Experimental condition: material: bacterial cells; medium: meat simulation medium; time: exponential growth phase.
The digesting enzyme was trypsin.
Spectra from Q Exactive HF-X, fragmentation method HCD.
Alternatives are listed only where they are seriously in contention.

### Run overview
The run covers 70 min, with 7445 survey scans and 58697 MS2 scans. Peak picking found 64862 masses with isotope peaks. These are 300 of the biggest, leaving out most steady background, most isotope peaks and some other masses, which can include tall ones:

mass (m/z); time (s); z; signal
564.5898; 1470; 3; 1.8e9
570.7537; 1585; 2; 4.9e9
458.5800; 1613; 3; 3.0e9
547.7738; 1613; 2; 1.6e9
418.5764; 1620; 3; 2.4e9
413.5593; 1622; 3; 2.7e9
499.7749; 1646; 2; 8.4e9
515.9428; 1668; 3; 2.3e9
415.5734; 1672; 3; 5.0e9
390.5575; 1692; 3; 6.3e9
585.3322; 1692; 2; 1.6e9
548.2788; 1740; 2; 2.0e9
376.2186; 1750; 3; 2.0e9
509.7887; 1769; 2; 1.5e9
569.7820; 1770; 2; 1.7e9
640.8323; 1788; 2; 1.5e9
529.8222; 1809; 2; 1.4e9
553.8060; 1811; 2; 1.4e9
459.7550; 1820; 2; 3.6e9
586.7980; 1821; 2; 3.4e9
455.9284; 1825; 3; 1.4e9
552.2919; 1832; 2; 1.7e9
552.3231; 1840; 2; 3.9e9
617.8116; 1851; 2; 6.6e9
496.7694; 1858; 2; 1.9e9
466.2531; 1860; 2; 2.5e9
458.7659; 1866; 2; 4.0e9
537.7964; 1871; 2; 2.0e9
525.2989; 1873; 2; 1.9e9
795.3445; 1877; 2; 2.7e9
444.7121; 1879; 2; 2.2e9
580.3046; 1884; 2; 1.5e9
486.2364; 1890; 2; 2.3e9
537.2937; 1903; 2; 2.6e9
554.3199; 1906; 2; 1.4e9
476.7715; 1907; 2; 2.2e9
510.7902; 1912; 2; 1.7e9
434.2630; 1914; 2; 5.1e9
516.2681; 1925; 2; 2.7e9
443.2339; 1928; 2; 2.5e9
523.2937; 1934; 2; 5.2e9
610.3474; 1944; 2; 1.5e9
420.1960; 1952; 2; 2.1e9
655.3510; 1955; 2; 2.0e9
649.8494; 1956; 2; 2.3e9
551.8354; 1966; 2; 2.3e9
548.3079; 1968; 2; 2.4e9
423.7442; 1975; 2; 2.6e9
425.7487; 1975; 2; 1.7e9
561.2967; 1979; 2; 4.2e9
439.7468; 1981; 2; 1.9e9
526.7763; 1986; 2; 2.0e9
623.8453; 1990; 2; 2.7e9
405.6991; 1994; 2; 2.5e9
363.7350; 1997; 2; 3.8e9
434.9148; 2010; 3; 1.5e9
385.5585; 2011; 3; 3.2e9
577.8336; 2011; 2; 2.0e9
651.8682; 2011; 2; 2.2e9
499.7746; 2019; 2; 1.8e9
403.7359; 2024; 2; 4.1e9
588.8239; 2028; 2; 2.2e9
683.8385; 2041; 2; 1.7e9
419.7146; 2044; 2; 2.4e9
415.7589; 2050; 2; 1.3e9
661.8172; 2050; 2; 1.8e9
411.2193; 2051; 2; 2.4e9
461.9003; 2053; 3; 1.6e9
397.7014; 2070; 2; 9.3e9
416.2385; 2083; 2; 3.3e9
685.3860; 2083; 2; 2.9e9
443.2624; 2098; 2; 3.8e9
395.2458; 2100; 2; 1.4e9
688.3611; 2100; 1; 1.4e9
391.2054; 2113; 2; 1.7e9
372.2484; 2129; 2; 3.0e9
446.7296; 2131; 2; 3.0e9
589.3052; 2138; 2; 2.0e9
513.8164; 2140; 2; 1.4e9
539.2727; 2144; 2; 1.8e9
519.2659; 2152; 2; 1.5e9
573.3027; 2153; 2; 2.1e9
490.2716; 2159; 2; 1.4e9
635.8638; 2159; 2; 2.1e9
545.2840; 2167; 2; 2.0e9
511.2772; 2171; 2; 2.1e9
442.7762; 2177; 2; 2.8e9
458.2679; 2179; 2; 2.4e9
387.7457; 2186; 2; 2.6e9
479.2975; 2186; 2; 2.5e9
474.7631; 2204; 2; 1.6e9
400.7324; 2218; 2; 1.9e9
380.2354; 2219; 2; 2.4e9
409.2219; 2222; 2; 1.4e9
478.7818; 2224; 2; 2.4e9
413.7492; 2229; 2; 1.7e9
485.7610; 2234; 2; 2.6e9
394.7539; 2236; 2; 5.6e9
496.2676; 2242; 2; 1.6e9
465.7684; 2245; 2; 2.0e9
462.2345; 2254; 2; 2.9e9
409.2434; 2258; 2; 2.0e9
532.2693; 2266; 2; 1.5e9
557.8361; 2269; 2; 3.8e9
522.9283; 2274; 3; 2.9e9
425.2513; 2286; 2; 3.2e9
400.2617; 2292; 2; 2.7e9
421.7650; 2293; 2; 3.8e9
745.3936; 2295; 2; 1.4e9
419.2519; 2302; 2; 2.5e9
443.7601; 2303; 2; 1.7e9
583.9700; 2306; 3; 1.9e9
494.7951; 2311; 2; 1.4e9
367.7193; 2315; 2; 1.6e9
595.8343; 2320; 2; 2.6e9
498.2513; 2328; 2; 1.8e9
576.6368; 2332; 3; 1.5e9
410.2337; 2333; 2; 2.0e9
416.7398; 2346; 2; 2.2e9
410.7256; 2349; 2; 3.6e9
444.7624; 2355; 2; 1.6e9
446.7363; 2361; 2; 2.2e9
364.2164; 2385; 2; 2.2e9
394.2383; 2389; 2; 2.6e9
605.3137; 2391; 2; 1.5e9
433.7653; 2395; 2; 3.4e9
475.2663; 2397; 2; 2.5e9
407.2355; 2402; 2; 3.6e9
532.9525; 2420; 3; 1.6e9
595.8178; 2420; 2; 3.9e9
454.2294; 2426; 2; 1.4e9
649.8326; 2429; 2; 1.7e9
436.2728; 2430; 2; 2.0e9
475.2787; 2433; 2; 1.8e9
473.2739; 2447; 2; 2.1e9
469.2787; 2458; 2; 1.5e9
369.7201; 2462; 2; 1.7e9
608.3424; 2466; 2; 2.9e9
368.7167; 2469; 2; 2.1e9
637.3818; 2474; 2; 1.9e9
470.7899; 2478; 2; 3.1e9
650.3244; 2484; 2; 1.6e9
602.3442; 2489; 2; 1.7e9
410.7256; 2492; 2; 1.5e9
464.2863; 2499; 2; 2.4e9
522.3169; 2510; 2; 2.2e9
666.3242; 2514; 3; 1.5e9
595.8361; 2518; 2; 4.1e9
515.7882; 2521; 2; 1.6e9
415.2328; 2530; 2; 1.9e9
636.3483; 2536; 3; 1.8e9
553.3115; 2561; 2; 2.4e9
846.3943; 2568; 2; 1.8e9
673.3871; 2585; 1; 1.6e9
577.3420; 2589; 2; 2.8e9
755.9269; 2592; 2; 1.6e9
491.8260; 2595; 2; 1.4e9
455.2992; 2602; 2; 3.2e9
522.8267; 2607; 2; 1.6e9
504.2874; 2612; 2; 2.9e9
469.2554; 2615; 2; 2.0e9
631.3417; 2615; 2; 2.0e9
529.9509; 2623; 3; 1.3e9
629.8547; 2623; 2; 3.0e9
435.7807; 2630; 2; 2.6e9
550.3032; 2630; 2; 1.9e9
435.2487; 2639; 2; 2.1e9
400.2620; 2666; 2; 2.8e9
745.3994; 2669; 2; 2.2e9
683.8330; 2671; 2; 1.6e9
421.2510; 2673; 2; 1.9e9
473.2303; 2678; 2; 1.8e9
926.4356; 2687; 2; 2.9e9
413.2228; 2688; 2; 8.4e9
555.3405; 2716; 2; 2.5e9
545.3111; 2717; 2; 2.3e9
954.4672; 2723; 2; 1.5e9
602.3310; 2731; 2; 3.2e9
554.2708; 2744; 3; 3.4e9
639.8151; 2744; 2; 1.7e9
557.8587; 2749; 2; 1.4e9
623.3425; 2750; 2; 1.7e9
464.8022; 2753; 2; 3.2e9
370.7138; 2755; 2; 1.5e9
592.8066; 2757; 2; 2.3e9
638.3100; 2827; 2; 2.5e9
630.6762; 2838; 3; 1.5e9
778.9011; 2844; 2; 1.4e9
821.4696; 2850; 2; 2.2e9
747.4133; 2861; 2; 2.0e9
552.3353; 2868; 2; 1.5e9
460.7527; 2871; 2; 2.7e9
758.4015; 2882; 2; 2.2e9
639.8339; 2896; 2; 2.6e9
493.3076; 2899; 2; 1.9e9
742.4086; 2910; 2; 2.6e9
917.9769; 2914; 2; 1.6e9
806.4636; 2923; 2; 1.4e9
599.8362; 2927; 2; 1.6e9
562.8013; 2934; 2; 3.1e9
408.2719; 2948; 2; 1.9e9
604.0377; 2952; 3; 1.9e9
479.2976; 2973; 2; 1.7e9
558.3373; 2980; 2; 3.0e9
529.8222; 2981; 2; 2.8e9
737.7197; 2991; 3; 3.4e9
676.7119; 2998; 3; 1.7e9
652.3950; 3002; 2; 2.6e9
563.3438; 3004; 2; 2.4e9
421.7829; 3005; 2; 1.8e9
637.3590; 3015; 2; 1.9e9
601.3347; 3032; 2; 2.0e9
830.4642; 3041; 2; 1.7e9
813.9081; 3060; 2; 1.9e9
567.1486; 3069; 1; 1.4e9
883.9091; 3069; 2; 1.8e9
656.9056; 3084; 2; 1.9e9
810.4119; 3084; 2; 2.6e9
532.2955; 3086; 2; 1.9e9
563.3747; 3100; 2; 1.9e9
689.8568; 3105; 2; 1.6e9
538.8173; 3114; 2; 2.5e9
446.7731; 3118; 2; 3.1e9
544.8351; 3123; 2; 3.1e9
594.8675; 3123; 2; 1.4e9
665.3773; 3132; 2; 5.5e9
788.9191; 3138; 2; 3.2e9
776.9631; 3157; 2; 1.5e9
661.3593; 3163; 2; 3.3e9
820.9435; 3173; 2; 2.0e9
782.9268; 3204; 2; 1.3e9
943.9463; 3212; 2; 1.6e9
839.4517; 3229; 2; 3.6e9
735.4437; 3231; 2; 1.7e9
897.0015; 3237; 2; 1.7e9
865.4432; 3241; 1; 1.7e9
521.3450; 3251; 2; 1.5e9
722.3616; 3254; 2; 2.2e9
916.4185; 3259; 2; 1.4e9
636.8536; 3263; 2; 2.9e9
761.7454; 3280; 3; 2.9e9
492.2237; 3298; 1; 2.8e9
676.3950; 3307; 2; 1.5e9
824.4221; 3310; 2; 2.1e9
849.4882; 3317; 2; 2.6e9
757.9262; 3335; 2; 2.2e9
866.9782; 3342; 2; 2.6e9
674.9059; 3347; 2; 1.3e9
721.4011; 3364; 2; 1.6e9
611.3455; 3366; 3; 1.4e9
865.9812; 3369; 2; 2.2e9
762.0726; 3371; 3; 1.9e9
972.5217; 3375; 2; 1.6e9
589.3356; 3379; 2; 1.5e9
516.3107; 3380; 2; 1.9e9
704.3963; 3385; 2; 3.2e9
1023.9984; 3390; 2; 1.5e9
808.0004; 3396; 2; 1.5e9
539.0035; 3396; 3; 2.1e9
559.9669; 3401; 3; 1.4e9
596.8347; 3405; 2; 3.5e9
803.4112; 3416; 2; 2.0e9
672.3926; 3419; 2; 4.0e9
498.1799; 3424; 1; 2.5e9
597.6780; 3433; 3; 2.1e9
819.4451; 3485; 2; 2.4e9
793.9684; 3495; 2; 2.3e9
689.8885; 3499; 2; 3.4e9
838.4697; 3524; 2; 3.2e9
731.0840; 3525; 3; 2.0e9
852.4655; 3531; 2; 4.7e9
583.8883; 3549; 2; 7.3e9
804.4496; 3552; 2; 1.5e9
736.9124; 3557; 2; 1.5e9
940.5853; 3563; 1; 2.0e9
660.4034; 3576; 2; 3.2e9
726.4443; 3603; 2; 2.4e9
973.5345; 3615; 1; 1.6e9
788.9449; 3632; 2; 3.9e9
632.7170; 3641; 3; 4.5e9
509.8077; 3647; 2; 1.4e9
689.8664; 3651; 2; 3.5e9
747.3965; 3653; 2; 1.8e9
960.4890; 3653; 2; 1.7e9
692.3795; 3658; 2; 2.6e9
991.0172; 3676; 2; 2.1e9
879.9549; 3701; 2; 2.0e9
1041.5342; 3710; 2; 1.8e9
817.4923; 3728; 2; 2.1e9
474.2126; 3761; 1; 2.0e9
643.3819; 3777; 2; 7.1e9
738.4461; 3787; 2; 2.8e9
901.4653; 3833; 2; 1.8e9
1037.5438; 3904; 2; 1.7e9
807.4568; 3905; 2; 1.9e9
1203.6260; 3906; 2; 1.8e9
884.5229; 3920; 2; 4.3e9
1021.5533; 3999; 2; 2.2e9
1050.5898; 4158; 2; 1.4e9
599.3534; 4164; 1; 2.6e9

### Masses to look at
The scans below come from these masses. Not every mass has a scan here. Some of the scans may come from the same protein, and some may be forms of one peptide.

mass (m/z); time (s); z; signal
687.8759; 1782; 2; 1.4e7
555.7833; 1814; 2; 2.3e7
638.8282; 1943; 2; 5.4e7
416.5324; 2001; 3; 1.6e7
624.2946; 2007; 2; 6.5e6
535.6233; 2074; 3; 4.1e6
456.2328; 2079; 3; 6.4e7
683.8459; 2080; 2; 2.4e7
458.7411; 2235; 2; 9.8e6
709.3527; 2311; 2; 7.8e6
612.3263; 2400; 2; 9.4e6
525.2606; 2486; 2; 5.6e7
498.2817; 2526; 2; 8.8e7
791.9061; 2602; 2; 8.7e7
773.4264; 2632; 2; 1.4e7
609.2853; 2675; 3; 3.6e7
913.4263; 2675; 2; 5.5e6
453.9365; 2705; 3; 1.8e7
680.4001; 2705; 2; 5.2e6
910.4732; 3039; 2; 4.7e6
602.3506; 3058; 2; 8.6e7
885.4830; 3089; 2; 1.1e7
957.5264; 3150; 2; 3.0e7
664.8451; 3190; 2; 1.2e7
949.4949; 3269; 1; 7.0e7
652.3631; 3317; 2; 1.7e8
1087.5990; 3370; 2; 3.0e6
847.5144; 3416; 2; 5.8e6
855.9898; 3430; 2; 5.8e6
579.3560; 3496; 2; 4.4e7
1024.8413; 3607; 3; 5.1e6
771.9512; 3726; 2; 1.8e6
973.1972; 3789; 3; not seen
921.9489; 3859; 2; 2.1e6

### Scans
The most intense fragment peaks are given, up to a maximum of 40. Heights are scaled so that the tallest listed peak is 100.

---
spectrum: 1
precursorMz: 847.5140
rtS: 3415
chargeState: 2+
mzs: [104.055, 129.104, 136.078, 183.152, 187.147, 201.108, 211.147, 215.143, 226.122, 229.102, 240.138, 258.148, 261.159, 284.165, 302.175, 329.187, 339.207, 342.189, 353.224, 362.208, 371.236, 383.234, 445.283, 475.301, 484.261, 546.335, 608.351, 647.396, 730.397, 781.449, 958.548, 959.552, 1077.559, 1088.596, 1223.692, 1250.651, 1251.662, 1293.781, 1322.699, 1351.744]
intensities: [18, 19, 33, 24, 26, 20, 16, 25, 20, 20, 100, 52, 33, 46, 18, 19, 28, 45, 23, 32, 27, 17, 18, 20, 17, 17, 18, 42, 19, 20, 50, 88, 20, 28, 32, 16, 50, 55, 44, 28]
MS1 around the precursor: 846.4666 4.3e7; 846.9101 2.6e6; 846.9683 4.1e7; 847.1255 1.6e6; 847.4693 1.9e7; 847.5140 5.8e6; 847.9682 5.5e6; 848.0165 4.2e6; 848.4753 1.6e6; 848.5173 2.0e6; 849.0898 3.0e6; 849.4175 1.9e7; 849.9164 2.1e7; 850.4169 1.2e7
Matched peaks: 1293.781 y11, 647.396 y11²⁺, 215.143 b2, 302.175 b3, 284.165 b3-H2O, 383.234 b4-H2O, 608.351 b6-H2O, 187.147 a2
Putative peptide: TISVPQQLLAQQLVR (60%)

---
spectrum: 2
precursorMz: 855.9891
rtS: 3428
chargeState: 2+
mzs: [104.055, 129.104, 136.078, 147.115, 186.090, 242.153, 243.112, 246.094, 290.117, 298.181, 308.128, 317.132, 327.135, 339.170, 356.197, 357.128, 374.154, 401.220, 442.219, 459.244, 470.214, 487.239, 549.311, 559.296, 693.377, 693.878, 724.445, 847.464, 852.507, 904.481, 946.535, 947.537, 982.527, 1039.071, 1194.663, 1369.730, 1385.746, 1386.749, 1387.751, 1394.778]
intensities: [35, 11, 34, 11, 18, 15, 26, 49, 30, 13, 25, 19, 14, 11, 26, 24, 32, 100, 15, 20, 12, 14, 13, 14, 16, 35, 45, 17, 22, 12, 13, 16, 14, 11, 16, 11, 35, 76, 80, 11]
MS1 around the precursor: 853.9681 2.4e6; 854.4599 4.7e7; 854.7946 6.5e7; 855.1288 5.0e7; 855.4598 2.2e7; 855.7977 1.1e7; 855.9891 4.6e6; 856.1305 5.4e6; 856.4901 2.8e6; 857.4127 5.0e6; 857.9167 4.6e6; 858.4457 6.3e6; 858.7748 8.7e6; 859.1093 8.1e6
Matched peaks: 401.220 y3, 724.445 y6, 852.507 y7, 1194.663 y10, 1394.778 y12, 298.181 b3-H2O, 356.197 internal-NIQ
Putative peptide: TTISLDNIQPLIPER with an M+1 precursor (90%)

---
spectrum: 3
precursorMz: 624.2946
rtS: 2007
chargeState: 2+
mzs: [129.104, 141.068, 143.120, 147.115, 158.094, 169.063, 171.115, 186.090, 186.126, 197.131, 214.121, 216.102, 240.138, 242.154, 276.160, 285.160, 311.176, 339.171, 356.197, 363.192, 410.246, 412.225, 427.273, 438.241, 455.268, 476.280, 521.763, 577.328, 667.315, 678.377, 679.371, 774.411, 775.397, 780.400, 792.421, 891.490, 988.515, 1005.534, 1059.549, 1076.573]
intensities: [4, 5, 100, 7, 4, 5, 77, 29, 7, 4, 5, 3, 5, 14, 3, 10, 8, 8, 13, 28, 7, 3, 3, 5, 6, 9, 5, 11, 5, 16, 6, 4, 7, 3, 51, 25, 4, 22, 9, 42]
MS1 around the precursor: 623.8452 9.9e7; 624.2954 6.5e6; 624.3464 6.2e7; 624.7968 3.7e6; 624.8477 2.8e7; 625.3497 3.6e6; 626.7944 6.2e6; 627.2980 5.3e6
Matched peaks: 667.315 y5, 780.400 y6, 158.094 y1-NH3, 216.102 a2
Putative peptide: DQSHLSFEER (60%)

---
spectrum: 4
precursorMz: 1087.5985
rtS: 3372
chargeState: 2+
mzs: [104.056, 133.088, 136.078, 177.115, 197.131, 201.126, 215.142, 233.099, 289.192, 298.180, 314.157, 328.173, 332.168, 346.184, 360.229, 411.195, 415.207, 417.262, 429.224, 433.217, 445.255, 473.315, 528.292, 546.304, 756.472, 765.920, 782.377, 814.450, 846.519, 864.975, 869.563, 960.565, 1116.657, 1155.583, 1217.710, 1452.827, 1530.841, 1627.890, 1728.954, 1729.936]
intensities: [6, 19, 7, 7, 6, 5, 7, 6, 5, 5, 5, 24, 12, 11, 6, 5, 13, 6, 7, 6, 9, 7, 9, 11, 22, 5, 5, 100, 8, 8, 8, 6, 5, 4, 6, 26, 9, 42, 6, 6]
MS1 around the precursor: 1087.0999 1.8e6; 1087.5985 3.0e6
Matched peaks: 289.192 y3, 360.229 y4, 473.315 y5, 846.519 y8, 960.565 y9, 1116.657 y11, 1217.710 y12, 1530.841 y15, 765.920 y15²⁺, 1627.890 y16, 814.450 y16²⁺, 1728.954 y17, 864.975 y17²⁺, 215.142 b2, 346.184 b3, 445.255 b4, 546.304 b5, 201.126 y2-NH3, 197.131 b2-H2O, 328.173 b3-H2O, 528.292 b5-H2O, 417.262 a4, 233.099 internal-TM, 298.180 internal-VTP, 314.157 internal-TMV-H2O, 332.168 internal-TMV, 411.195 internal-PPSE, 429.224 internal-MVTP, 433.217 internal-TMVT, 104.056 M immonium, 136.078 Y immonium
Putative peptide: ITMVTPPSETGVNPYILAAAK with an M+1 precursor (99%)

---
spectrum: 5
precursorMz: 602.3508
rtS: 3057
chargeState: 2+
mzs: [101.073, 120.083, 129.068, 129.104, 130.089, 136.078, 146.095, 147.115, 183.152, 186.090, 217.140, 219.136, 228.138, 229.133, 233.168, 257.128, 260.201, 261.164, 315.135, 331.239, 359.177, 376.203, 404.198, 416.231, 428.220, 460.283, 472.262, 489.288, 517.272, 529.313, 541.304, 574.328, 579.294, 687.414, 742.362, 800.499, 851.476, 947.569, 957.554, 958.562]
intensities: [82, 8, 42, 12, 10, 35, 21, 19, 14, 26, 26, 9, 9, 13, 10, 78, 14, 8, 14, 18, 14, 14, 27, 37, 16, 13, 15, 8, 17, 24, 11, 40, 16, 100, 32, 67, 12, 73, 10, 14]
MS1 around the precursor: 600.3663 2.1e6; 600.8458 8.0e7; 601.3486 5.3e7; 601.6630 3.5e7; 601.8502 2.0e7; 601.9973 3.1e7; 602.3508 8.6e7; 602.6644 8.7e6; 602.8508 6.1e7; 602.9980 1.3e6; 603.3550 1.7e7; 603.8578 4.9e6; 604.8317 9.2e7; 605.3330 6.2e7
Matched peaks: 147.115 y1, 260.201 y2, 331.239 y3, 460.283 y4, 574.328 y5, 687.414 y6, 800.499 y7, 947.569 y8, 129.068 b2, 257.128 b3, 404.198 b4, 129.104 y1-H2O, 130.089 y1-NH3, 529.313 y9-H2O²⁺, 101.073 a2, 229.133 a3, 376.203 a4, 186.090 internal-GQ, 228.138 internal-LN, 233.168 internal-FI-CO, 261.164 internal-FI, 315.135 internal-NEA, 428.220 internal-LNEA, 120.083 F immonium
Putative peptide: AGQFILNEALK (99%)
Probably co-isolated: KPFYLTTPIYYPSGR/3 at m/z 601.66, with 416.231 y4, 579.294 y5, 742.362 y6, 851.476 b7

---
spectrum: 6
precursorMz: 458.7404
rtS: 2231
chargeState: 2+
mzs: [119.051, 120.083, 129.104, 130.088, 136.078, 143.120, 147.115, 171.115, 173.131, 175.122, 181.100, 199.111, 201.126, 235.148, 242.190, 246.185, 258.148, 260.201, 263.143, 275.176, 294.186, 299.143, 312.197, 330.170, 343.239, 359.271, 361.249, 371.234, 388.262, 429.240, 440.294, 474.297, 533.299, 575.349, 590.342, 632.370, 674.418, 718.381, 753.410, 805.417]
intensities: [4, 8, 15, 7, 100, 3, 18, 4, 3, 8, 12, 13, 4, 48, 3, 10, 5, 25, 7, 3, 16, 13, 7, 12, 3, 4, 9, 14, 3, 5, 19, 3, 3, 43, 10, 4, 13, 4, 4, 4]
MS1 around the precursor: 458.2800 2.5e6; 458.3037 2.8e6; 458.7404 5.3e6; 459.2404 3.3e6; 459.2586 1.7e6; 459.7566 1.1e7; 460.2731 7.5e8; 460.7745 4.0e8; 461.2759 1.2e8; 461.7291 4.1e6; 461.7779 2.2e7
Matched peaks: 147.115 y1, 275.176 y2, 388.262 y3, 590.342 y5, 753.410 y6, 129.104 y1-H2O, 130.088 y1-NH3, 258.148 y2-NH3, 371.234 y3-NH3, 299.143 a2, 136.078 Y immonium
Putative peptide: YYAMLQK (99%)

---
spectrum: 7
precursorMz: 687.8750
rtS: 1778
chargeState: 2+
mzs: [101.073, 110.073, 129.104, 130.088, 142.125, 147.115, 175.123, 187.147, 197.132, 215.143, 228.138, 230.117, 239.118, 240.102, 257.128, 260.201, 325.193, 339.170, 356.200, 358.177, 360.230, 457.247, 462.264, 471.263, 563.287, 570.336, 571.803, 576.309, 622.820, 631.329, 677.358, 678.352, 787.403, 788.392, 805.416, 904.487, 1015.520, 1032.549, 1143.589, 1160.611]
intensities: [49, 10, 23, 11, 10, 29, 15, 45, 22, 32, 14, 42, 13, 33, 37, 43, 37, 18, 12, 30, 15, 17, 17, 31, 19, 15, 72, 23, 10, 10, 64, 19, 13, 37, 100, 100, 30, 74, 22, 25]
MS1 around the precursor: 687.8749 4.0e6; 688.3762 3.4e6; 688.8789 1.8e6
Matched peaks: 147.115 y1, 260.201 y2, 462.264 y4, 576.309 y5, 677.358 y6, 805.416 y7, 904.487 y8, 1032.549 y9, 1160.611 y10, 631.329 y11²⁺, 215.143 b2, 471.263 b4, 570.336 b5, 129.104 y1-H2O, 130.088 y1-NH3, 787.403 y7-H2O, 788.392 y7-NH3, 1015.520 y9-NH3, 1143.589 y10-NH3, 571.803 y10-H2O²⁺, 622.820 y11-NH3²⁺, 197.132 b2-H2O, 325.193 b3-H2O, 187.147 a2, 228.138 internal-QV, 230.117 internal-TQ, 257.128 internal-QQ, 356.200 internal-QQV, 358.177 internal-TQQ, 457.247 internal-TQQV, 101.073 Q immonium
Putative peptide: ITQQVQTNSDLK (99%)

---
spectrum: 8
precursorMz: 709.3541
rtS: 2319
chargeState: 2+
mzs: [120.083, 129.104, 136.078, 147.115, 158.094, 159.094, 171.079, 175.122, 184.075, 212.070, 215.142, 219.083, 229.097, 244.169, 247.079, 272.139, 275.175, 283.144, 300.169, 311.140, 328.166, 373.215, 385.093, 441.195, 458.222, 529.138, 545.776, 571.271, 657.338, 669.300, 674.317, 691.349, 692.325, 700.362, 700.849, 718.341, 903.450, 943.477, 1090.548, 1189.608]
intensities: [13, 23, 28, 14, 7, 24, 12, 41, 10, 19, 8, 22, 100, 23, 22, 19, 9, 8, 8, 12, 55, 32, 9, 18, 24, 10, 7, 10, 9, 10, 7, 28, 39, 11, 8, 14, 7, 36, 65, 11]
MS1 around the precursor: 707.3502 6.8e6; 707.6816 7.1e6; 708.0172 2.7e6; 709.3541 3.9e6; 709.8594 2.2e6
Matched peaks: 147.115 y1, 373.215 y3, 657.338 y5, 943.477 y8, 1090.548 y9, 545.776 y9²⁺, 1189.608 y10, 229.097 b2, 328.166 b3, 129.104 y1-H2O, 212.070 b2-NH3, 311.140 b3-NH3, 300.169 a3, 700.849 precursor-NH3²⁺, 120.083 F immonium
Putative peptide: NNVFGTQFHPEK (99%)

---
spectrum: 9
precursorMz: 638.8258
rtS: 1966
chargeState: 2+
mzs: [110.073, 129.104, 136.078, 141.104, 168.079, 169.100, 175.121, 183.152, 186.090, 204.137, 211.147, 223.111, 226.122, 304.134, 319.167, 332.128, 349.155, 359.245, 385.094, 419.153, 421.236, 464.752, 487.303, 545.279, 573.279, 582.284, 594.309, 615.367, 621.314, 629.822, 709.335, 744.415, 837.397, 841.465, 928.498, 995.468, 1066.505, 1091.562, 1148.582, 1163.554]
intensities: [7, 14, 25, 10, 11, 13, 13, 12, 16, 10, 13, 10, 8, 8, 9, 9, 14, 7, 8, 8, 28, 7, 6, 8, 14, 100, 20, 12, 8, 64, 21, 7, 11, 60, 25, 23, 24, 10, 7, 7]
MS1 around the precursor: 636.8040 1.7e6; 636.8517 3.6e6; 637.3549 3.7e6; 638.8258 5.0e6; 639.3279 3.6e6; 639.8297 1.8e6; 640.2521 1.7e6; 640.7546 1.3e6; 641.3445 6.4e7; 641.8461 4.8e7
Matched peaks: 175.121 y1, 359.245 y3, 487.303 y4, 615.367 y5, 744.415 y6, 841.465 y7, 421.236 y7²⁺, 928.498 y8, 464.752 y8²⁺, 1091.562 y9, 1148.582 y10, 186.090 b2, 349.155 b3, 168.079 b2-H2O, 332.128 b3-NH3, 629.822 precursor-H2O²⁺, 136.078 Y immonium
Putative peptide: QGYSPEQQALR (99%)

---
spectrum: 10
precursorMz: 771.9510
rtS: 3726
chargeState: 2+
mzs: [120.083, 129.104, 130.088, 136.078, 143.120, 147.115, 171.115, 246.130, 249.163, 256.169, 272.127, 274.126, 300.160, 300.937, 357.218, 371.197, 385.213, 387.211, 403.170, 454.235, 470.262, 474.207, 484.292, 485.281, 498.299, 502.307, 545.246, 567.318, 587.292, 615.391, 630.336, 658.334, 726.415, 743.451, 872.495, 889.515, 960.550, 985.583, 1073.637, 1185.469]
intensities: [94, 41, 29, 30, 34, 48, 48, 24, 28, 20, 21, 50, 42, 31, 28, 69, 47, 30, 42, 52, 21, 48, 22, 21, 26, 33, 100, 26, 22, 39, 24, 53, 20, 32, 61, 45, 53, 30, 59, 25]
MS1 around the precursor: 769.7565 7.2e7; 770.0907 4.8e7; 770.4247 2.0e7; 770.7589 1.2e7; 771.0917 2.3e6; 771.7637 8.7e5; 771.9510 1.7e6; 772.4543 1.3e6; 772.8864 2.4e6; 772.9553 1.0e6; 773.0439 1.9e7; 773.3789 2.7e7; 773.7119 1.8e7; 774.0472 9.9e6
Matched peaks: 147.115 y1, 889.515 y8, 960.550 y9, 1073.637 y10, 171.115 b2, 300.160 b3, 371.197 b4, 129.104 y1-H2O, 130.088 y1-NH3, 143.120 a2
Putative peptide: AVEAVLASIQETLAK (75%)

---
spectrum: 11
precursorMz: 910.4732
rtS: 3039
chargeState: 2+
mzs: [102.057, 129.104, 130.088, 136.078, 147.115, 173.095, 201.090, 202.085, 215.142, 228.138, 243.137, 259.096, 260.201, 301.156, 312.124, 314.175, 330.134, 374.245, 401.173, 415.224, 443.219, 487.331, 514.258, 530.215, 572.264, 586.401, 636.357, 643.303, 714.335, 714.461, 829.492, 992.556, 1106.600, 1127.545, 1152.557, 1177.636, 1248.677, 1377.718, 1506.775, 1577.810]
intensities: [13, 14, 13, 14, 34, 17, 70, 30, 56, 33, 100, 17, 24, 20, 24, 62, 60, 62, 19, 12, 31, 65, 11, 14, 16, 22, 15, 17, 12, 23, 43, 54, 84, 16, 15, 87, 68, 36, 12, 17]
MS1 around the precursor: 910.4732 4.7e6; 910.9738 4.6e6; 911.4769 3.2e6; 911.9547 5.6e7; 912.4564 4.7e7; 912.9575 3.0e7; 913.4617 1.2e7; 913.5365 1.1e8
Matched peaks: 147.115 y1, 260.201 y2, 374.245 y3, 487.331 y4, 586.401 y5, 714.461 y6, 829.492 y7, 992.556 y8, 1106.600 y9, 1177.636 y10, 1248.677 y11, 1377.718 y12, 1506.775 y13, 1577.810 y14, 243.137 b2, 314.175 b3, 443.219 b4, 572.264 b5, 643.303 b6, 714.335 b7, 129.104 y1-H2O, 130.088 y1-NH3, 215.142 a2, 415.224 a4, 173.095 internal-EA-CO, 201.090 internal-EA, 228.138 internal-QV, 259.096 internal-EE, 312.124 internal-EAE-H2O, 330.134 internal-EAE, 401.173 internal-AEEA, 102.057 E immonium, 136.078 Y immonium
Putative peptide: LEAEEAANYDQVLNIK (99%)

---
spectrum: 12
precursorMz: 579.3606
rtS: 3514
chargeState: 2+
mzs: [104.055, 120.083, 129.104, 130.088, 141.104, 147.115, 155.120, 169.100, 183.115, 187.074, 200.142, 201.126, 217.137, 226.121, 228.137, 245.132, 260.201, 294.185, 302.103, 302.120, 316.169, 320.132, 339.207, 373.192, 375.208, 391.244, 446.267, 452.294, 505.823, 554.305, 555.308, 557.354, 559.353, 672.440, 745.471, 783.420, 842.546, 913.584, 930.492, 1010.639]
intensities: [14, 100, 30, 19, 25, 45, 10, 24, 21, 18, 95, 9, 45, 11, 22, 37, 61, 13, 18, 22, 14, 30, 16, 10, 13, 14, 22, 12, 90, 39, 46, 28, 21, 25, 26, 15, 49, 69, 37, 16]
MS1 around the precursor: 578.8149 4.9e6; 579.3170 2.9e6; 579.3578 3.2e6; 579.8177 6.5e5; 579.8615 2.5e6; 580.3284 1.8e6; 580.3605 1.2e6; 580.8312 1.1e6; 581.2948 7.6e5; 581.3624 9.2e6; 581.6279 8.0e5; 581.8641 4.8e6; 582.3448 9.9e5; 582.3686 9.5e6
Matched peaks: 147.115 y1, 260.201 y2, 446.267 y4, 559.353 y5, 672.440 y6, 842.546 y8, 913.584 y9, 1010.639 y10, 505.823 y10²⁺, 245.132 b2, 316.169 b3, 373.192 b4, 129.104 y1-H2O, 130.088 y1-NH3, 217.137 a2, 141.104 internal-PA-CO, 169.100 internal-PA, 187.074 internal-GE, 226.121 internal-PAG, 339.207 internal-PAGL, 452.294 internal-PAGLL, 120.083 F immonium
Putative peptide: FPAGLLIGEIK (99%)

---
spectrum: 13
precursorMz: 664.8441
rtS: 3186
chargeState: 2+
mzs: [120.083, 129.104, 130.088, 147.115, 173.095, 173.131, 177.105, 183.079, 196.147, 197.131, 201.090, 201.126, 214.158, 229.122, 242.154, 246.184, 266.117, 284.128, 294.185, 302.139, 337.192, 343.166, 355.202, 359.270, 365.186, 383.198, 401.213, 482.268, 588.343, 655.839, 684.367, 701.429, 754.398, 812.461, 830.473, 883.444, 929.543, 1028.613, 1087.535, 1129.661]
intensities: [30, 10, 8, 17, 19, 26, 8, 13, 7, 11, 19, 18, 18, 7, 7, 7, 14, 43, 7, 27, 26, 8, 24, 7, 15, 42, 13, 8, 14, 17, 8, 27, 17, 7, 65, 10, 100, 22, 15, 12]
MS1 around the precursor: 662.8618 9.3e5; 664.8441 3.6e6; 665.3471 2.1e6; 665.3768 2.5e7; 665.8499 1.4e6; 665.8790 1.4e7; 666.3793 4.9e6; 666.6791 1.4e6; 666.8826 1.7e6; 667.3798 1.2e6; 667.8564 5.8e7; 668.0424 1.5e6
Matched peaks: 147.115 y1, 294.185 y2, 754.398 y6, 883.444 y7, 1087.535 y9, 242.154 b2, 129.104 y1-H2O, 130.088 y1-NH3, 214.158 a2, 655.839 precursor-H2O²⁺, 120.083 F immonium
Putative peptide: QLGFEGFQQFK (99%)
Probably co-isolated: EATVVELNDLVK/2 at m/z 665.38, with 201.090 b2, 246.184 y2, 302.139 b3, 359.270 y3, 588.343 y5, 701.429 y6, 830.473 y7, 929.543 y8, 1028.613 y9, 1129.661 y10

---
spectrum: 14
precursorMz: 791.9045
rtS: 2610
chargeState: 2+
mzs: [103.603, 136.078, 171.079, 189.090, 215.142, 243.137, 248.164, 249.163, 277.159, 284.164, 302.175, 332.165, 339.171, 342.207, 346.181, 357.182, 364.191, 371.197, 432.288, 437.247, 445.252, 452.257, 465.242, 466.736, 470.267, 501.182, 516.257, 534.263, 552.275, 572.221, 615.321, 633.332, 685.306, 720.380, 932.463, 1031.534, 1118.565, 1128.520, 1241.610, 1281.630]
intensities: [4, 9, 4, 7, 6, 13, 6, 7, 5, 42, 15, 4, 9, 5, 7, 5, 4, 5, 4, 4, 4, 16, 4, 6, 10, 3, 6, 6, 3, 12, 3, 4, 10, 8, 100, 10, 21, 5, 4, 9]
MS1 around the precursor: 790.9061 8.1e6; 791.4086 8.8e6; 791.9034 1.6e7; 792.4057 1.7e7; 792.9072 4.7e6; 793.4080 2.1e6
Matched peaks: 248.164 y2, 432.288 y4, 720.380 y6, 932.463 y8, 466.736 y8²⁺, 1031.534 y9, 1118.565 y10, 1281.630 y11, 189.090 b2, 302.175 b3, 465.242 b4, 552.275 b5, 171.079 b2-H2O, 284.164 b3-H2O, 534.263 b5-H2O, 633.332 b6-H2O, 437.247 a4, 215.142 internal-TL, 249.163 internal-LY-CO, 277.159 internal-LY, 346.181 internal-LYS-H2O, 364.191 internal-LYS, 501.182 internal-PDC[Carbamidomethyl]Q, 572.221 internal-PDC[Carbamidomethyl]QA, 685.306 internal-PDC[Carbamidomethyl]QAI, 136.078 Y immonium
Putative peptide: STLYSVPDC[Carbamidomethyl]QAITK (99%)

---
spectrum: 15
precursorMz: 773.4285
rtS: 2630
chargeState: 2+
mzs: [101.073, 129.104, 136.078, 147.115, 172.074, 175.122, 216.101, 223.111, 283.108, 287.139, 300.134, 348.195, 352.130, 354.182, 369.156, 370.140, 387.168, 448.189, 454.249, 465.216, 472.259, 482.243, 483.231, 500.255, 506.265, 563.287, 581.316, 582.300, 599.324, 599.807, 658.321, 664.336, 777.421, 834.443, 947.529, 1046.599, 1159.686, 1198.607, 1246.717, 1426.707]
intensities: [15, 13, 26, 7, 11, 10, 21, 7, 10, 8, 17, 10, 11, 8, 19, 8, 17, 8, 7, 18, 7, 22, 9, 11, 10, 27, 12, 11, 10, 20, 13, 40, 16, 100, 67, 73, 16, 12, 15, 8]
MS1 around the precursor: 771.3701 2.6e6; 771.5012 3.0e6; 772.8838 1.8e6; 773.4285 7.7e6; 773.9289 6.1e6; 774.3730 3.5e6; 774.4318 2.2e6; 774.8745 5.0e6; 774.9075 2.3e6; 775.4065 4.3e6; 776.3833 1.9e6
Matched peaks: 147.115 y1, 348.195 y4, 506.265 y6, 563.287 y7, 664.336 y8, 777.421 y9, 834.443 y10, 947.529 y11, 1046.599 y12, 1159.686 y13, 1246.717 y14, 172.074 b2, 300.134 b3, 387.168 b4, 500.255 b5, 599.324 b6, 129.104 y1-H2O, 283.108 b3-NH3, 369.156 b4-H2O, 370.140 b4-NH3, 482.243 b5-H2O, 483.231 b5-NH3, 581.316 b6-H2O, 582.300 b6-NH3, 472.259 a5, 216.101 internal-QS, 101.073 Q immonium
Putative peptide: GNQSIVIGITGGTGSGK (99%)

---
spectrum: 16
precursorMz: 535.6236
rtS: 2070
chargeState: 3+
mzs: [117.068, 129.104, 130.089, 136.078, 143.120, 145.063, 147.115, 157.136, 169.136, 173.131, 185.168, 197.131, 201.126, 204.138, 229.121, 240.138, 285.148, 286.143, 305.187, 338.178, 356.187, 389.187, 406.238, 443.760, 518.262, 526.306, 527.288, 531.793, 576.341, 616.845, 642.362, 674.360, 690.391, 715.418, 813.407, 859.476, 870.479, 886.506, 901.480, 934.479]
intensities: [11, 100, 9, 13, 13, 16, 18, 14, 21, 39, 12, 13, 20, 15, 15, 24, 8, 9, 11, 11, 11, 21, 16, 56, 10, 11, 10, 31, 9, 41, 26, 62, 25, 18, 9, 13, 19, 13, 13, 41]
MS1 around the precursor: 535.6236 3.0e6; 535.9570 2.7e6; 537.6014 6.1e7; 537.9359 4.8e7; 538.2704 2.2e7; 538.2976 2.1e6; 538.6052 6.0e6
Matched peaks: 147.115 y1, 204.138 y2, 305.187 y3, 406.238 y4, 576.341 y6, 934.479 y9, 531.793 y10²⁺, 616.845 y12²⁺, 674.360 y13²⁺, 145.063 b2, 129.104 y1-H2O, 130.089 y1-NH3, 870.479 y9-CH4SO, 642.362 y13-CH4SO²⁺, 240.138 b3-H2O, 117.068 a2, 286.143 internal-LDG
Putative peptide: GSLDGIKPNM[Oxidation]AVTTGK (99%)

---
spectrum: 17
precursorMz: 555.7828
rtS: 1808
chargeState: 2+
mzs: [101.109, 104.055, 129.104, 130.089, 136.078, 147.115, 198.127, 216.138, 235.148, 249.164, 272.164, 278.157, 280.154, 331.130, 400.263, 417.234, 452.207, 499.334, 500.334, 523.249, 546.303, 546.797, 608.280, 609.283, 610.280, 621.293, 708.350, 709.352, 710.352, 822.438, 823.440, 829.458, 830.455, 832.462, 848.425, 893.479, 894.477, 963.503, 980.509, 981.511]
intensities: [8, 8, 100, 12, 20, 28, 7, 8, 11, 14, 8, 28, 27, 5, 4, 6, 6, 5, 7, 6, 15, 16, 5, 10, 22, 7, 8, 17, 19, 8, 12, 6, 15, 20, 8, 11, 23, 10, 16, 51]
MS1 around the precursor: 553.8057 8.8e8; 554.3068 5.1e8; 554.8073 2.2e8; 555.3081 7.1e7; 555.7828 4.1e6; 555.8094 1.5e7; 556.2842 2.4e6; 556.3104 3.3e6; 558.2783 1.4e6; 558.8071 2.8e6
Matched peaks: 147.115 y1, 621.293 y6, 848.425 y8, 130.089 y1-NH3, 235.148 a2, 136.078 Y immonium
Putative peptide: VYNISDGNTK (90%)

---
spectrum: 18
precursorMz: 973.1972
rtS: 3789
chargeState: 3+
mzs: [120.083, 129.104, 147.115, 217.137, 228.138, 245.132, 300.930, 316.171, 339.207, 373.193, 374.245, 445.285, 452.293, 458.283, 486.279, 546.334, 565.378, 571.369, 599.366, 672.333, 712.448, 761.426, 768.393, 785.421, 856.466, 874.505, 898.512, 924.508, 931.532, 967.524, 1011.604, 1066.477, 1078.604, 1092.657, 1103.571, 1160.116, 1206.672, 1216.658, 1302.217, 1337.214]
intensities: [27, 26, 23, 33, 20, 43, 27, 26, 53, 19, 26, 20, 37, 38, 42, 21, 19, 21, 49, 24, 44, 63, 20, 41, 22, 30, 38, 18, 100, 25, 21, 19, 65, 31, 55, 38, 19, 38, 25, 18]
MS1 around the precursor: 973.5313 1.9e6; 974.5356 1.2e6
Compared with scan 12, this peptide measures about 1759.86 Da heavier. Shared peaks include scan 12's b2, b3, b4 and y1.
Matched peaks: 147.115 y1, 374.245 y3, 445.285 y4, 546.334 y5, 761.426 y7, 874.505 y8, 931.532 y9, 1078.604 y10, 1206.672 y11, 1103.571 y20²⁺, 1160.116 y21²⁺, 1216.658 y22²⁺, 1337.214 y25²⁺, 245.132 b2, 316.171 b3, 373.193 b4, 486.279 b5, 599.366 b6, 712.448 b7, 898.512 b9, 1011.604 b10, 856.466 b16²⁺, 129.104 y1-H2O, 217.137 a2, 458.283 a5, 571.369 a6, 967.524 precursor-NH3³⁺, 228.138 internal-NI, 339.207 internal-PAGL, 452.293 internal-PAGLL, 565.378 internal-PAGLLI, 120.083 F immonium
Putative peptide: FPAGLLIGEIKDVENDQFGLSQTANIK (95%)

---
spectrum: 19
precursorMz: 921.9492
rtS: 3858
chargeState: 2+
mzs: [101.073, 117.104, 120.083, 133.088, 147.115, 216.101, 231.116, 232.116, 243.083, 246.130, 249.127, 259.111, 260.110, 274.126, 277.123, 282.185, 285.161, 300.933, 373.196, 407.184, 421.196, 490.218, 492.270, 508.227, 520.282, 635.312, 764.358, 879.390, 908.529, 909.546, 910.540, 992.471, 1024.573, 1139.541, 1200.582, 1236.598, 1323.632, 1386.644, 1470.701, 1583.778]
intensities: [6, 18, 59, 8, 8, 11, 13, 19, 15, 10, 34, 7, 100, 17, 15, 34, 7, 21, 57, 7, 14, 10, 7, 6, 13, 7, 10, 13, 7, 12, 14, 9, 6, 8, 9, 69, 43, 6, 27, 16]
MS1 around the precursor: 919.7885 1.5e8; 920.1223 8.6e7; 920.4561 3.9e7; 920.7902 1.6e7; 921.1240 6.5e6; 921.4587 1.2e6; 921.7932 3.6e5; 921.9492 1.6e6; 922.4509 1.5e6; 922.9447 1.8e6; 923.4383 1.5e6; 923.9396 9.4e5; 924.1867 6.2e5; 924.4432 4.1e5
Matched peaks: 147.115 y1, 520.282 y4, 635.312 y5, 764.358 y6, 879.390 y7, 992.471 y8, 1139.541 y9, 1236.598 y10, 1323.632 y11, 1470.701 y12, 1583.778 y13, 260.110 b2, 373.196 b3, 232.116 a2, 246.130 internal-C[Carbamidomethyl]L-CO, 274.126 internal-C[Carbamidomethyl]L, 421.196 internal-C[Carbamidomethyl]LF, 508.227 internal-C[Carbamidomethyl]LFS, 120.083 F immonium
Putative peptide: VC[Carbamidomethyl]LFSPFLDEDMLEK (99%)

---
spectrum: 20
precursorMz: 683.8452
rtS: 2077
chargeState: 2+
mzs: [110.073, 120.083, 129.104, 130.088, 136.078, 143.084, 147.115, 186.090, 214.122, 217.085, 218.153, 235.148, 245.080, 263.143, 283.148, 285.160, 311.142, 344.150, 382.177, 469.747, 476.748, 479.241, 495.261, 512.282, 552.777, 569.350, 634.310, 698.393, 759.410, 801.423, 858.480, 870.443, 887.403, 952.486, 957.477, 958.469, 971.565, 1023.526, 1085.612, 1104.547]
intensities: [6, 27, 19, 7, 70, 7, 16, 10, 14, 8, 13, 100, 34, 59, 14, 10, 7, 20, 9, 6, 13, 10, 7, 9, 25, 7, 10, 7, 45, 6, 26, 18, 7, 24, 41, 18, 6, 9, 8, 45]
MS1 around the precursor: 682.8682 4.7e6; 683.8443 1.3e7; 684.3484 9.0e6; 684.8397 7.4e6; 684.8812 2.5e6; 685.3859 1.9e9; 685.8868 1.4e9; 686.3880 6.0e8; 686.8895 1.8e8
Matched peaks: 147.115 y1, 218.153 y2, 569.350 y5, 698.393 y6, 870.443 y8, 957.477 y9, 479.241 y9²⁺, 1104.547 y10, 552.777 y10²⁺, 634.310 y11²⁺, 263.143 b2, 129.104 y1-H2O, 130.088 y1-NH3, 235.148 a2, 217.085 internal-DE-CO, 245.080 internal-DE, 283.148 internal-YF-CO, 311.142 internal-YF, 110.073 H immonium, 120.083 F immonium, 136.078 Y immonium
Putative peptide: VYFSGDEHTIAK (99%)

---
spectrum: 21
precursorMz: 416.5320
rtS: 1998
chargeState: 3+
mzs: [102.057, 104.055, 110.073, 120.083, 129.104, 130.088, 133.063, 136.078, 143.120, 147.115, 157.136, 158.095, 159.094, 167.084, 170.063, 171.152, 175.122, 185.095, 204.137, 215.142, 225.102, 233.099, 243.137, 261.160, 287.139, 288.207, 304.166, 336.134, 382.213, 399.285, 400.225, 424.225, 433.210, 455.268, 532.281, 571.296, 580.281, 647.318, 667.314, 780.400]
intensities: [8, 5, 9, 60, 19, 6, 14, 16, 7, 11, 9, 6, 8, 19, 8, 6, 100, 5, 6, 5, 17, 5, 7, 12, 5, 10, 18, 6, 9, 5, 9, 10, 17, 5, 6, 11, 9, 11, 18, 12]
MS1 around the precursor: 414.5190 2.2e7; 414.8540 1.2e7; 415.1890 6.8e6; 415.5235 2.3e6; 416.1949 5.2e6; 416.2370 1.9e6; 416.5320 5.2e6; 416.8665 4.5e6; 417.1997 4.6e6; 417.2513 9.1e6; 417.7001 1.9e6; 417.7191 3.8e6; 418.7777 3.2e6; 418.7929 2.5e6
Matched peaks: 175.122 y1, 304.166 y2, 433.210 y3, 580.281 y4, 667.314 y5, 780.400 y6, 158.095 y1-NH3, 287.139 y2-NH3, 225.102 internal-SH, 102.057 E immonium, 110.073 H immonium, 120.083 F immonium
Putative peptide: DQSHLSFEER (99%)

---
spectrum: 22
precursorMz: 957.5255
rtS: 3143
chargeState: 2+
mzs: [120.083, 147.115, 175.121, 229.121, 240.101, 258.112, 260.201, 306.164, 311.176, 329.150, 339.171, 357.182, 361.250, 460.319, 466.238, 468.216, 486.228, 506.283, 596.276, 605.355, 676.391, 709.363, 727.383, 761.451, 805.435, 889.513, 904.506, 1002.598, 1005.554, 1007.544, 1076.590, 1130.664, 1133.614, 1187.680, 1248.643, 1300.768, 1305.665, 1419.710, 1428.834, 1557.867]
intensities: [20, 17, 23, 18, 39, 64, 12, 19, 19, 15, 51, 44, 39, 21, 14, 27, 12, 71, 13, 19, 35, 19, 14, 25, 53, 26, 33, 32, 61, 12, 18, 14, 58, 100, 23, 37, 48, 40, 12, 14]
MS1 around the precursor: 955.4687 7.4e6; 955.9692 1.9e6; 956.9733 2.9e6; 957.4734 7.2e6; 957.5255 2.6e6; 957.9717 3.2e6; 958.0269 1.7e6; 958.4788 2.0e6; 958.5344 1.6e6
Matched peaks: 147.115 y1, 260.201 y2, 361.250 y3, 460.319 y4, 761.451 y7, 889.513 y8, 1002.598 y9, 1130.664 y10, 1187.680 y11, 1300.768 y12, 1428.834 y13, 1557.867 y14, 258.112 b2, 357.182 b3, 486.228 b4, 240.101 b2-H2O, 339.171 b3-H2O, 468.216 b4-H2O, 596.276 b5-H2O, 709.363 b6-H2O, 229.121 internal-VE
Putative peptide: EQVEQLGQLQSDVVTLK (99%)

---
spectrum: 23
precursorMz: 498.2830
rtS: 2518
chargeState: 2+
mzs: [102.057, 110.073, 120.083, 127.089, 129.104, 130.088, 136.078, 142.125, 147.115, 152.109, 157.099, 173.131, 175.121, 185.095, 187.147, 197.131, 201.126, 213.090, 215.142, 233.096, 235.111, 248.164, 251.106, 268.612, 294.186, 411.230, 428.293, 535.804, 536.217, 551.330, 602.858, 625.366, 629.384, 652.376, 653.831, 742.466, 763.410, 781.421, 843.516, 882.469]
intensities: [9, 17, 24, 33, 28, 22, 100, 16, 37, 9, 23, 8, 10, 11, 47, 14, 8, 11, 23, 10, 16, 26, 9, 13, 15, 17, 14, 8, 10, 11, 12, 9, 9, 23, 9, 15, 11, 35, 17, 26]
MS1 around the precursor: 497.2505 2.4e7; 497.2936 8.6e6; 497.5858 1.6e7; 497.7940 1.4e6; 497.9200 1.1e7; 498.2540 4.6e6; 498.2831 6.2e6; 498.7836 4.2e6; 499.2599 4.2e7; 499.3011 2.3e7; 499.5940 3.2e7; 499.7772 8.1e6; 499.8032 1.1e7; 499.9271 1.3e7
Matched peaks: 147.115 y1, 294.186 y2, 551.330 y5, 652.376 y6, 781.421 y7, 882.469 y8, 215.142 b2, 129.104 y1-H2O, 130.088 y1-NH3, 763.410 y7-H2O, 197.131 b2-H2O, 187.147 a2, 102.057 E immonium, 120.083 F immonium
Putative peptide: LTETGSLFK (99%)

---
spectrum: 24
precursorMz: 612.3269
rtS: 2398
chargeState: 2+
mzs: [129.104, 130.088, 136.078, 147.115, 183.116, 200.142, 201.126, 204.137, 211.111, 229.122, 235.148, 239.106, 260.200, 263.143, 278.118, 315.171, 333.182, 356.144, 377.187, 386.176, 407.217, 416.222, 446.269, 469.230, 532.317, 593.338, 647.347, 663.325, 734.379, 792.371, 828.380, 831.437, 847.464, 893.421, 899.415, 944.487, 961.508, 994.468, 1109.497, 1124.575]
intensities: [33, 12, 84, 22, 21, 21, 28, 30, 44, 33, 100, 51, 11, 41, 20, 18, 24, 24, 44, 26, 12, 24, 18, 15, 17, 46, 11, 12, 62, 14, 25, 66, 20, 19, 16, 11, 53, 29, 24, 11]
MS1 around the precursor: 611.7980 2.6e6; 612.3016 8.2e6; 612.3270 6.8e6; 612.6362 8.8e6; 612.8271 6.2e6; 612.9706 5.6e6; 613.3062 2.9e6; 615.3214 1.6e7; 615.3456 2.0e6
Against scan 17, this peptide measures about 113.09 Da heavier. Shifted by that mass: that scan's y1 to 260.200 (y2 here), y6 to 734.379 (y7 here), y8 to 961.508 (y9 here).
Matched peaks: 260.200 y2, 532.317 y5, 647.347 y6, 734.379 y7, 847.464 y8, 961.508 y9, 1124.575 y10, 263.143 b2, 377.187 b3, 315.171 y6-H2O²⁺, 944.487 y9-NH3, 235.148 a2, 183.116 internal-IS-H2O, 201.126 internal-IS, 278.118 internal-YN, 136.078 Y immonium
Putative peptide: VYNISDGNTKI (99%)

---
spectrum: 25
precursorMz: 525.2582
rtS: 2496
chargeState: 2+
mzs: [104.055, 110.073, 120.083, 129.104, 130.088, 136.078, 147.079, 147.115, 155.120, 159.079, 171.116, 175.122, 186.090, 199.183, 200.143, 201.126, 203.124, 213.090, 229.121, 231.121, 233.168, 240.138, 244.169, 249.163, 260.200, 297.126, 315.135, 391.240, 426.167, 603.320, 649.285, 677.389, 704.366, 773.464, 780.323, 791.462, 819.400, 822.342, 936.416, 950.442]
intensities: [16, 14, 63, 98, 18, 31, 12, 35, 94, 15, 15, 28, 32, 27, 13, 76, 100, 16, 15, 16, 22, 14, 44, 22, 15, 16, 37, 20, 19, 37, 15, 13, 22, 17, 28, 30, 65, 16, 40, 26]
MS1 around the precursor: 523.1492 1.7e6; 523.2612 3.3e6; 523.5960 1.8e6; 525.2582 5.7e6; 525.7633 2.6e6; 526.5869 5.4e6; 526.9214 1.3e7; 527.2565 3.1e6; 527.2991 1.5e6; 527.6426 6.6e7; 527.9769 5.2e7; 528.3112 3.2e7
Matched peaks: 147.115 y1, 244.169 y2, 391.240 y3, 603.320 y5, 704.366 y6, 819.400 y7, 950.442 y8, 231.121 b2, 129.104 y1-H2O, 130.088 y1-NH3, 203.124 a2, 104.055 M immonium, 120.083 F immonium
Putative peptide: VMDTPDFPK (99%)

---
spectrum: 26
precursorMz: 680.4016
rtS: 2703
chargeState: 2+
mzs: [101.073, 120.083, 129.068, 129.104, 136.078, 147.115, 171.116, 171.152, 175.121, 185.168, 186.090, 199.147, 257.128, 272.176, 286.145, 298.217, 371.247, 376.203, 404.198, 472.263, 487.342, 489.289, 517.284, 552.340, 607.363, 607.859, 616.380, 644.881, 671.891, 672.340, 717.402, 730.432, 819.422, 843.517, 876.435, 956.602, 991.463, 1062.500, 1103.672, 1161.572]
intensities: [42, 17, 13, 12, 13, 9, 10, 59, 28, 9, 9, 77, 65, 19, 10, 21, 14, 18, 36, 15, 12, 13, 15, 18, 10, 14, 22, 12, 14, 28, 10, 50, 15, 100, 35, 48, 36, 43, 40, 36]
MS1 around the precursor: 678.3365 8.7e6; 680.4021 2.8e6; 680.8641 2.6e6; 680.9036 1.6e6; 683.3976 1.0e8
Against scan 5, the neutral mass is about 156.10 Da heavier. The peaks in common include scan 5's b2, b3 and b4. Moved by the same mass: that scan's y3 to 487.342 (y4 here), y4 to 616.380 (y5 here), y5 to 730.432 (y6 here), y6 to 843.517 (y7 here), y7 to 956.602 (y8 here).
Matched peaks: 175.121 y1, 487.342 y4, 616.380 y5, 730.432 y6, 843.517 y7, 956.602 y8, 1103.672 y9, 552.340 y9²⁺, 644.881 y11²⁺, 129.068 b2, 257.128 b3, 404.198 b4, 517.284 b5, 607.363 y10-H2O²⁺, 607.859 y10-NH3²⁺, 101.073 a2, 376.203 a4, 489.289 a5, 671.891 precursor-NH3²⁺, 186.090 internal-GQ, 120.083 F immonium
Putative peptide: AGQFILNEALKR (99%)

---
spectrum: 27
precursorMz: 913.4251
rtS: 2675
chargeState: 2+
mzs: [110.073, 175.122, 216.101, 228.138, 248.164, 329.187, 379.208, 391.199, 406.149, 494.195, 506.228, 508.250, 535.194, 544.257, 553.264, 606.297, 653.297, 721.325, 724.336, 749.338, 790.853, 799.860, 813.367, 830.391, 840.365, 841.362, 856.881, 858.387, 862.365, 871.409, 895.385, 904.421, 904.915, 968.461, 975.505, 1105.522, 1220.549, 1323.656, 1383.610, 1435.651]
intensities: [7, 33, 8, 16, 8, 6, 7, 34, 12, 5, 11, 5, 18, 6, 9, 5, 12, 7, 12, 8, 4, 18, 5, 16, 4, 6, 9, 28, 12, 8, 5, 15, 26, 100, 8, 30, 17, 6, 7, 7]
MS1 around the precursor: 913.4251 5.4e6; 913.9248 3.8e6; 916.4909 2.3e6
Matched peaks: 175.122 y1, 391.199 y3, 506.228 y4, 653.297 y5, 724.336 y6, 871.409 y7, 968.461 y8, 1105.522 y9, 553.264 y9²⁺, 1220.549 y10, 1383.610 y11, 749.338 y12²⁺, 799.860 y13²⁺, 856.881 y14²⁺, 228.138 b2, 329.187 b3, 606.297 b5, 721.325 b6, 858.387 b7, 1435.651 b12, 544.257 y9-H2O²⁺, 790.853 y13-H2O²⁺, 841.362 b7-NH3, 830.391 a7, 904.421 precursor-H2O²⁺, 904.915 precursor-NH3²⁺, 216.101 internal-NT, 494.195 internal-TNYD, 110.073 H immonium
Putative peptide: LNTNYDHPFAFDTDR (99%)

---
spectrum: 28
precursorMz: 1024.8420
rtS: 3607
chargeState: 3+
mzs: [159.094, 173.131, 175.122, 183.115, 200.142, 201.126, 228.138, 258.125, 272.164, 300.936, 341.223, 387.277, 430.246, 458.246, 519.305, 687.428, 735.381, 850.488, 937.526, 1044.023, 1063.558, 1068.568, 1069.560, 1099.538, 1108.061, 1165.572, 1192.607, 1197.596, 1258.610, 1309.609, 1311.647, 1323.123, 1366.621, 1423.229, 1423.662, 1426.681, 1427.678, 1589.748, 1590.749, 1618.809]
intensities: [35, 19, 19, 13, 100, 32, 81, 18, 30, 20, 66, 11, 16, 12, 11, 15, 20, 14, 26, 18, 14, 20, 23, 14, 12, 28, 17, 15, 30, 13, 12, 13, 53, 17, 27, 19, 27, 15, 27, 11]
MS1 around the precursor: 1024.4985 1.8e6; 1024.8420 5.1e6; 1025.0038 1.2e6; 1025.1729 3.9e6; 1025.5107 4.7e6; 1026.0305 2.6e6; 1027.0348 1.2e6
Matched peaks: 519.305 y4, 735.381 y6, 1063.558 y9, 1192.607 y10, 1044.023 y19²⁺, 1108.061 y20²⁺, 1165.572 y21²⁺, 1258.610 y22²⁺, 1323.123 y23²⁺, 228.138 b2, 341.223 b3, 1099.538 y20-NH3²⁺, 200.142 a2, 159.094 W immonium
Putative peptide: NLLSEWDQGEATSHQAIETQVSEMLQK (90%)
Probably co-isolated: TVAWYDNEMSYTAQLVR/2 at m/z 1024.00, with 175.122 y1, 201.126 b2, 272.164 b3, 387.277 y3, 458.246 b4, 687.428 y6, 850.488 y7, 937.526 y8, 1068.568 y9, 1311.647 y11, 1426.681 y12, 1589.748 y13

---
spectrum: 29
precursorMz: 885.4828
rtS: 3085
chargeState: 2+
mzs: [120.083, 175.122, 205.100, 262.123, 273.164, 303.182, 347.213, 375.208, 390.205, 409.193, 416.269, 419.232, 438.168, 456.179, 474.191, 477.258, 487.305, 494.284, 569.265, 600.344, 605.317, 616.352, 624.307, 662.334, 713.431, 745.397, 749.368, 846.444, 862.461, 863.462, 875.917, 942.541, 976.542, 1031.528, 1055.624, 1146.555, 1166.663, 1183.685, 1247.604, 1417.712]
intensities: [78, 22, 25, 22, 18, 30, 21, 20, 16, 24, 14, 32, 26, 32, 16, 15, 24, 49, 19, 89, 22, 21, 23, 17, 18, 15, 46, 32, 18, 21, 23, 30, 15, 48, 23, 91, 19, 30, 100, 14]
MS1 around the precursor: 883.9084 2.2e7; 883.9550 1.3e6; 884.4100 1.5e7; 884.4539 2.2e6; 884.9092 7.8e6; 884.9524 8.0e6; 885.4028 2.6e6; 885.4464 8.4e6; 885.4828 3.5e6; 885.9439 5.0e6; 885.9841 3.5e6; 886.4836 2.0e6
Matched peaks: 390.205 y3, 600.344 y5, 713.431 y6, 942.541 y8, 1055.624 y9, 1183.685 y10, 474.191 b4, 1166.663 y10-NH3, 456.179 b4-H2O, 569.265 b5-H2O
Putative peptide: EENTIQLTQLPIDQK (99%)

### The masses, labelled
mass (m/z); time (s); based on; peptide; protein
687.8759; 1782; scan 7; ITQQVQTNSDLK; ftsL
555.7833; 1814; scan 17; VYNISDGNTK; Glycosyltransferase (A0A1D2KT39)
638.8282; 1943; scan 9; QGYSPEQQALR; ftsL
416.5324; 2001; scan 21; DQSHLSFEER; udk
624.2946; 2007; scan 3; DQSHLSFEER (uncertain); udk, if the peptide is right
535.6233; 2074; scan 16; GSLDGIKPNM[Oxidation]AVTTGK; mreC
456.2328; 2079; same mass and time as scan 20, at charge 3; VYFSGDEHTIAK; Class I SAM-dependent RNA methyltransferase (A0A1D2KLR2)
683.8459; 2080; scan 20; VYFSGDEHTIAK; Class I SAM-dependent RNA methyltransferase (A0A1D2KLR2)
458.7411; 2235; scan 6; YYAMLQK; Glycosyltransferase (A0A1D2KT39)
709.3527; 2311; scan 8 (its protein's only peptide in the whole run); NNVFGTQFHPEK; hisH (rests on one peptide)
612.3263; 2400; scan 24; VYNISDGNTKI; Glycosyltransferase (A0A1D2KT39)
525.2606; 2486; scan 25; VMDTPDFPK; NAD(P)-dependent oxidoreductase (A0A1D2LC33)
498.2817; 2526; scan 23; LTETGSLFK; Class I SAM-dependent RNA methyltransferase (A0A1D2KLR2)
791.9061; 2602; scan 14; STLYSVPDC[Carbamidomethyl]QAITK; Class I SAM-dependent RNA methyltransferase (A0A1D2KLR2)
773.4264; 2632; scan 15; GNQSIVIGITGGTGSGK; udk
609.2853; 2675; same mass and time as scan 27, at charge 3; LNTNYDHPFAFDTDR; udk
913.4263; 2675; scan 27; LNTNYDHPFAFDTDR; udk
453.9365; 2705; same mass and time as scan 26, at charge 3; AGQFILNEALKR; NAD(P)-dependent oxidoreductase (A0A1D2LC33)
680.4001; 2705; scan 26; AGQFILNEALKR; NAD(P)-dependent oxidoreductase (A0A1D2LC33)
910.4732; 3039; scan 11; LEAEEAANYDQVLNIK; Class I SAM-dependent RNA methyltransferase (A0A1D2KLR2)
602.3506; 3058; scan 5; AGQFILNEALK; NAD(P)-dependent oxidoreductase (A0A1D2LC33)
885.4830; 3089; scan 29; EENTIQLTQLPIDQK; mreC
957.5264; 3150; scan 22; EQVEQLGQLQSDVVTLK; mreC
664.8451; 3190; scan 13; QLGFEGFQQFK; MurR/RpiR family transcriptional regulator (A0A1D2LS21)
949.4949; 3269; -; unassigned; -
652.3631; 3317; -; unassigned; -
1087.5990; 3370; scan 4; ITMVTPPSETGVNPYILAAAK with an M+1 precursor; hisD
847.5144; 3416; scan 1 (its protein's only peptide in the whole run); TISVPQQLLAQQLVR (uncertain); Putative HTH-type transcriptional regulator (A0A2X0S591), if the peptide is right (rests on one peptide)
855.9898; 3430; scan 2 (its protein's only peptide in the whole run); TTISLDNIQPLIPER with an M+1 precursor; nnrD (rests on one peptide)
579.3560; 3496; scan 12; FPAGLLIGEIK; mreC
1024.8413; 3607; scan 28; NLLSEWDQGEATSHQAIETQVSEMLQK; hisD
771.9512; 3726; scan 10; AVEAVLASIQETLAK (uncertain); -
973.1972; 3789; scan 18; FPAGLLIGEIKDVENDQFGLSQTANIK; mreC
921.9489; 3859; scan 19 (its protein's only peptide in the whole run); VC[Carbamidomethyl]LFSPFLDEDMLEK; Esterase (A0A2X0QRI7) (rests on one peptide)

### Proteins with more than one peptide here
- Scans 4 and 28: 2 peptides of Histidinol dehydrogenase (hisD, A0A1D2LKB4). These scans cover residues 13-39 and 154-174 of its 428 residues.
- Scans 5, 25 and 26: 3 peptides of NAD(P)-dependent oxidoreductase (BTBSAS_10138, A0A1D2LC33). These scans cover residues 12-23 and 113-121 of its 210 residues.
- Scans 6, 17 and 24: 3 peptides of Glycosyltransferase (BTBSAS_20197, A0A1D2KT39). These scans cover residues 139-145 and 311-321 of its 321 residues.
- Scans 7 and 9: 2 peptides of Cell division protein FtsL (ftsL, A0A1D2K7C5). These scans cover residues 28-38 and 80-91 of its 125 residues.
- Scans 11, 14, 20 and 23: 4 peptides of Class I SAM-dependent RNA methyltransferase (CNY62_10755, A0A1D2KLR2). These scans cover residues 37-48, 102-115, 132-140 and 242-257 of its 384 residues.
- Scans 12, 16, 18, 22 and 29: 5 peptides of Cell shape-determining protein MreC (mreC, A0A1D2KDT8). These scans cover residues 81-97, 140-155, 205-219 and 235-261 of its 283 residues.
- Scans 15, 21 and 27: 3 peptides of Uridine kinase (udk, A0A1D2KAC8). These scans cover residues 2-18 and 45-69 of its 209 residues. Scan 3 may belong here too.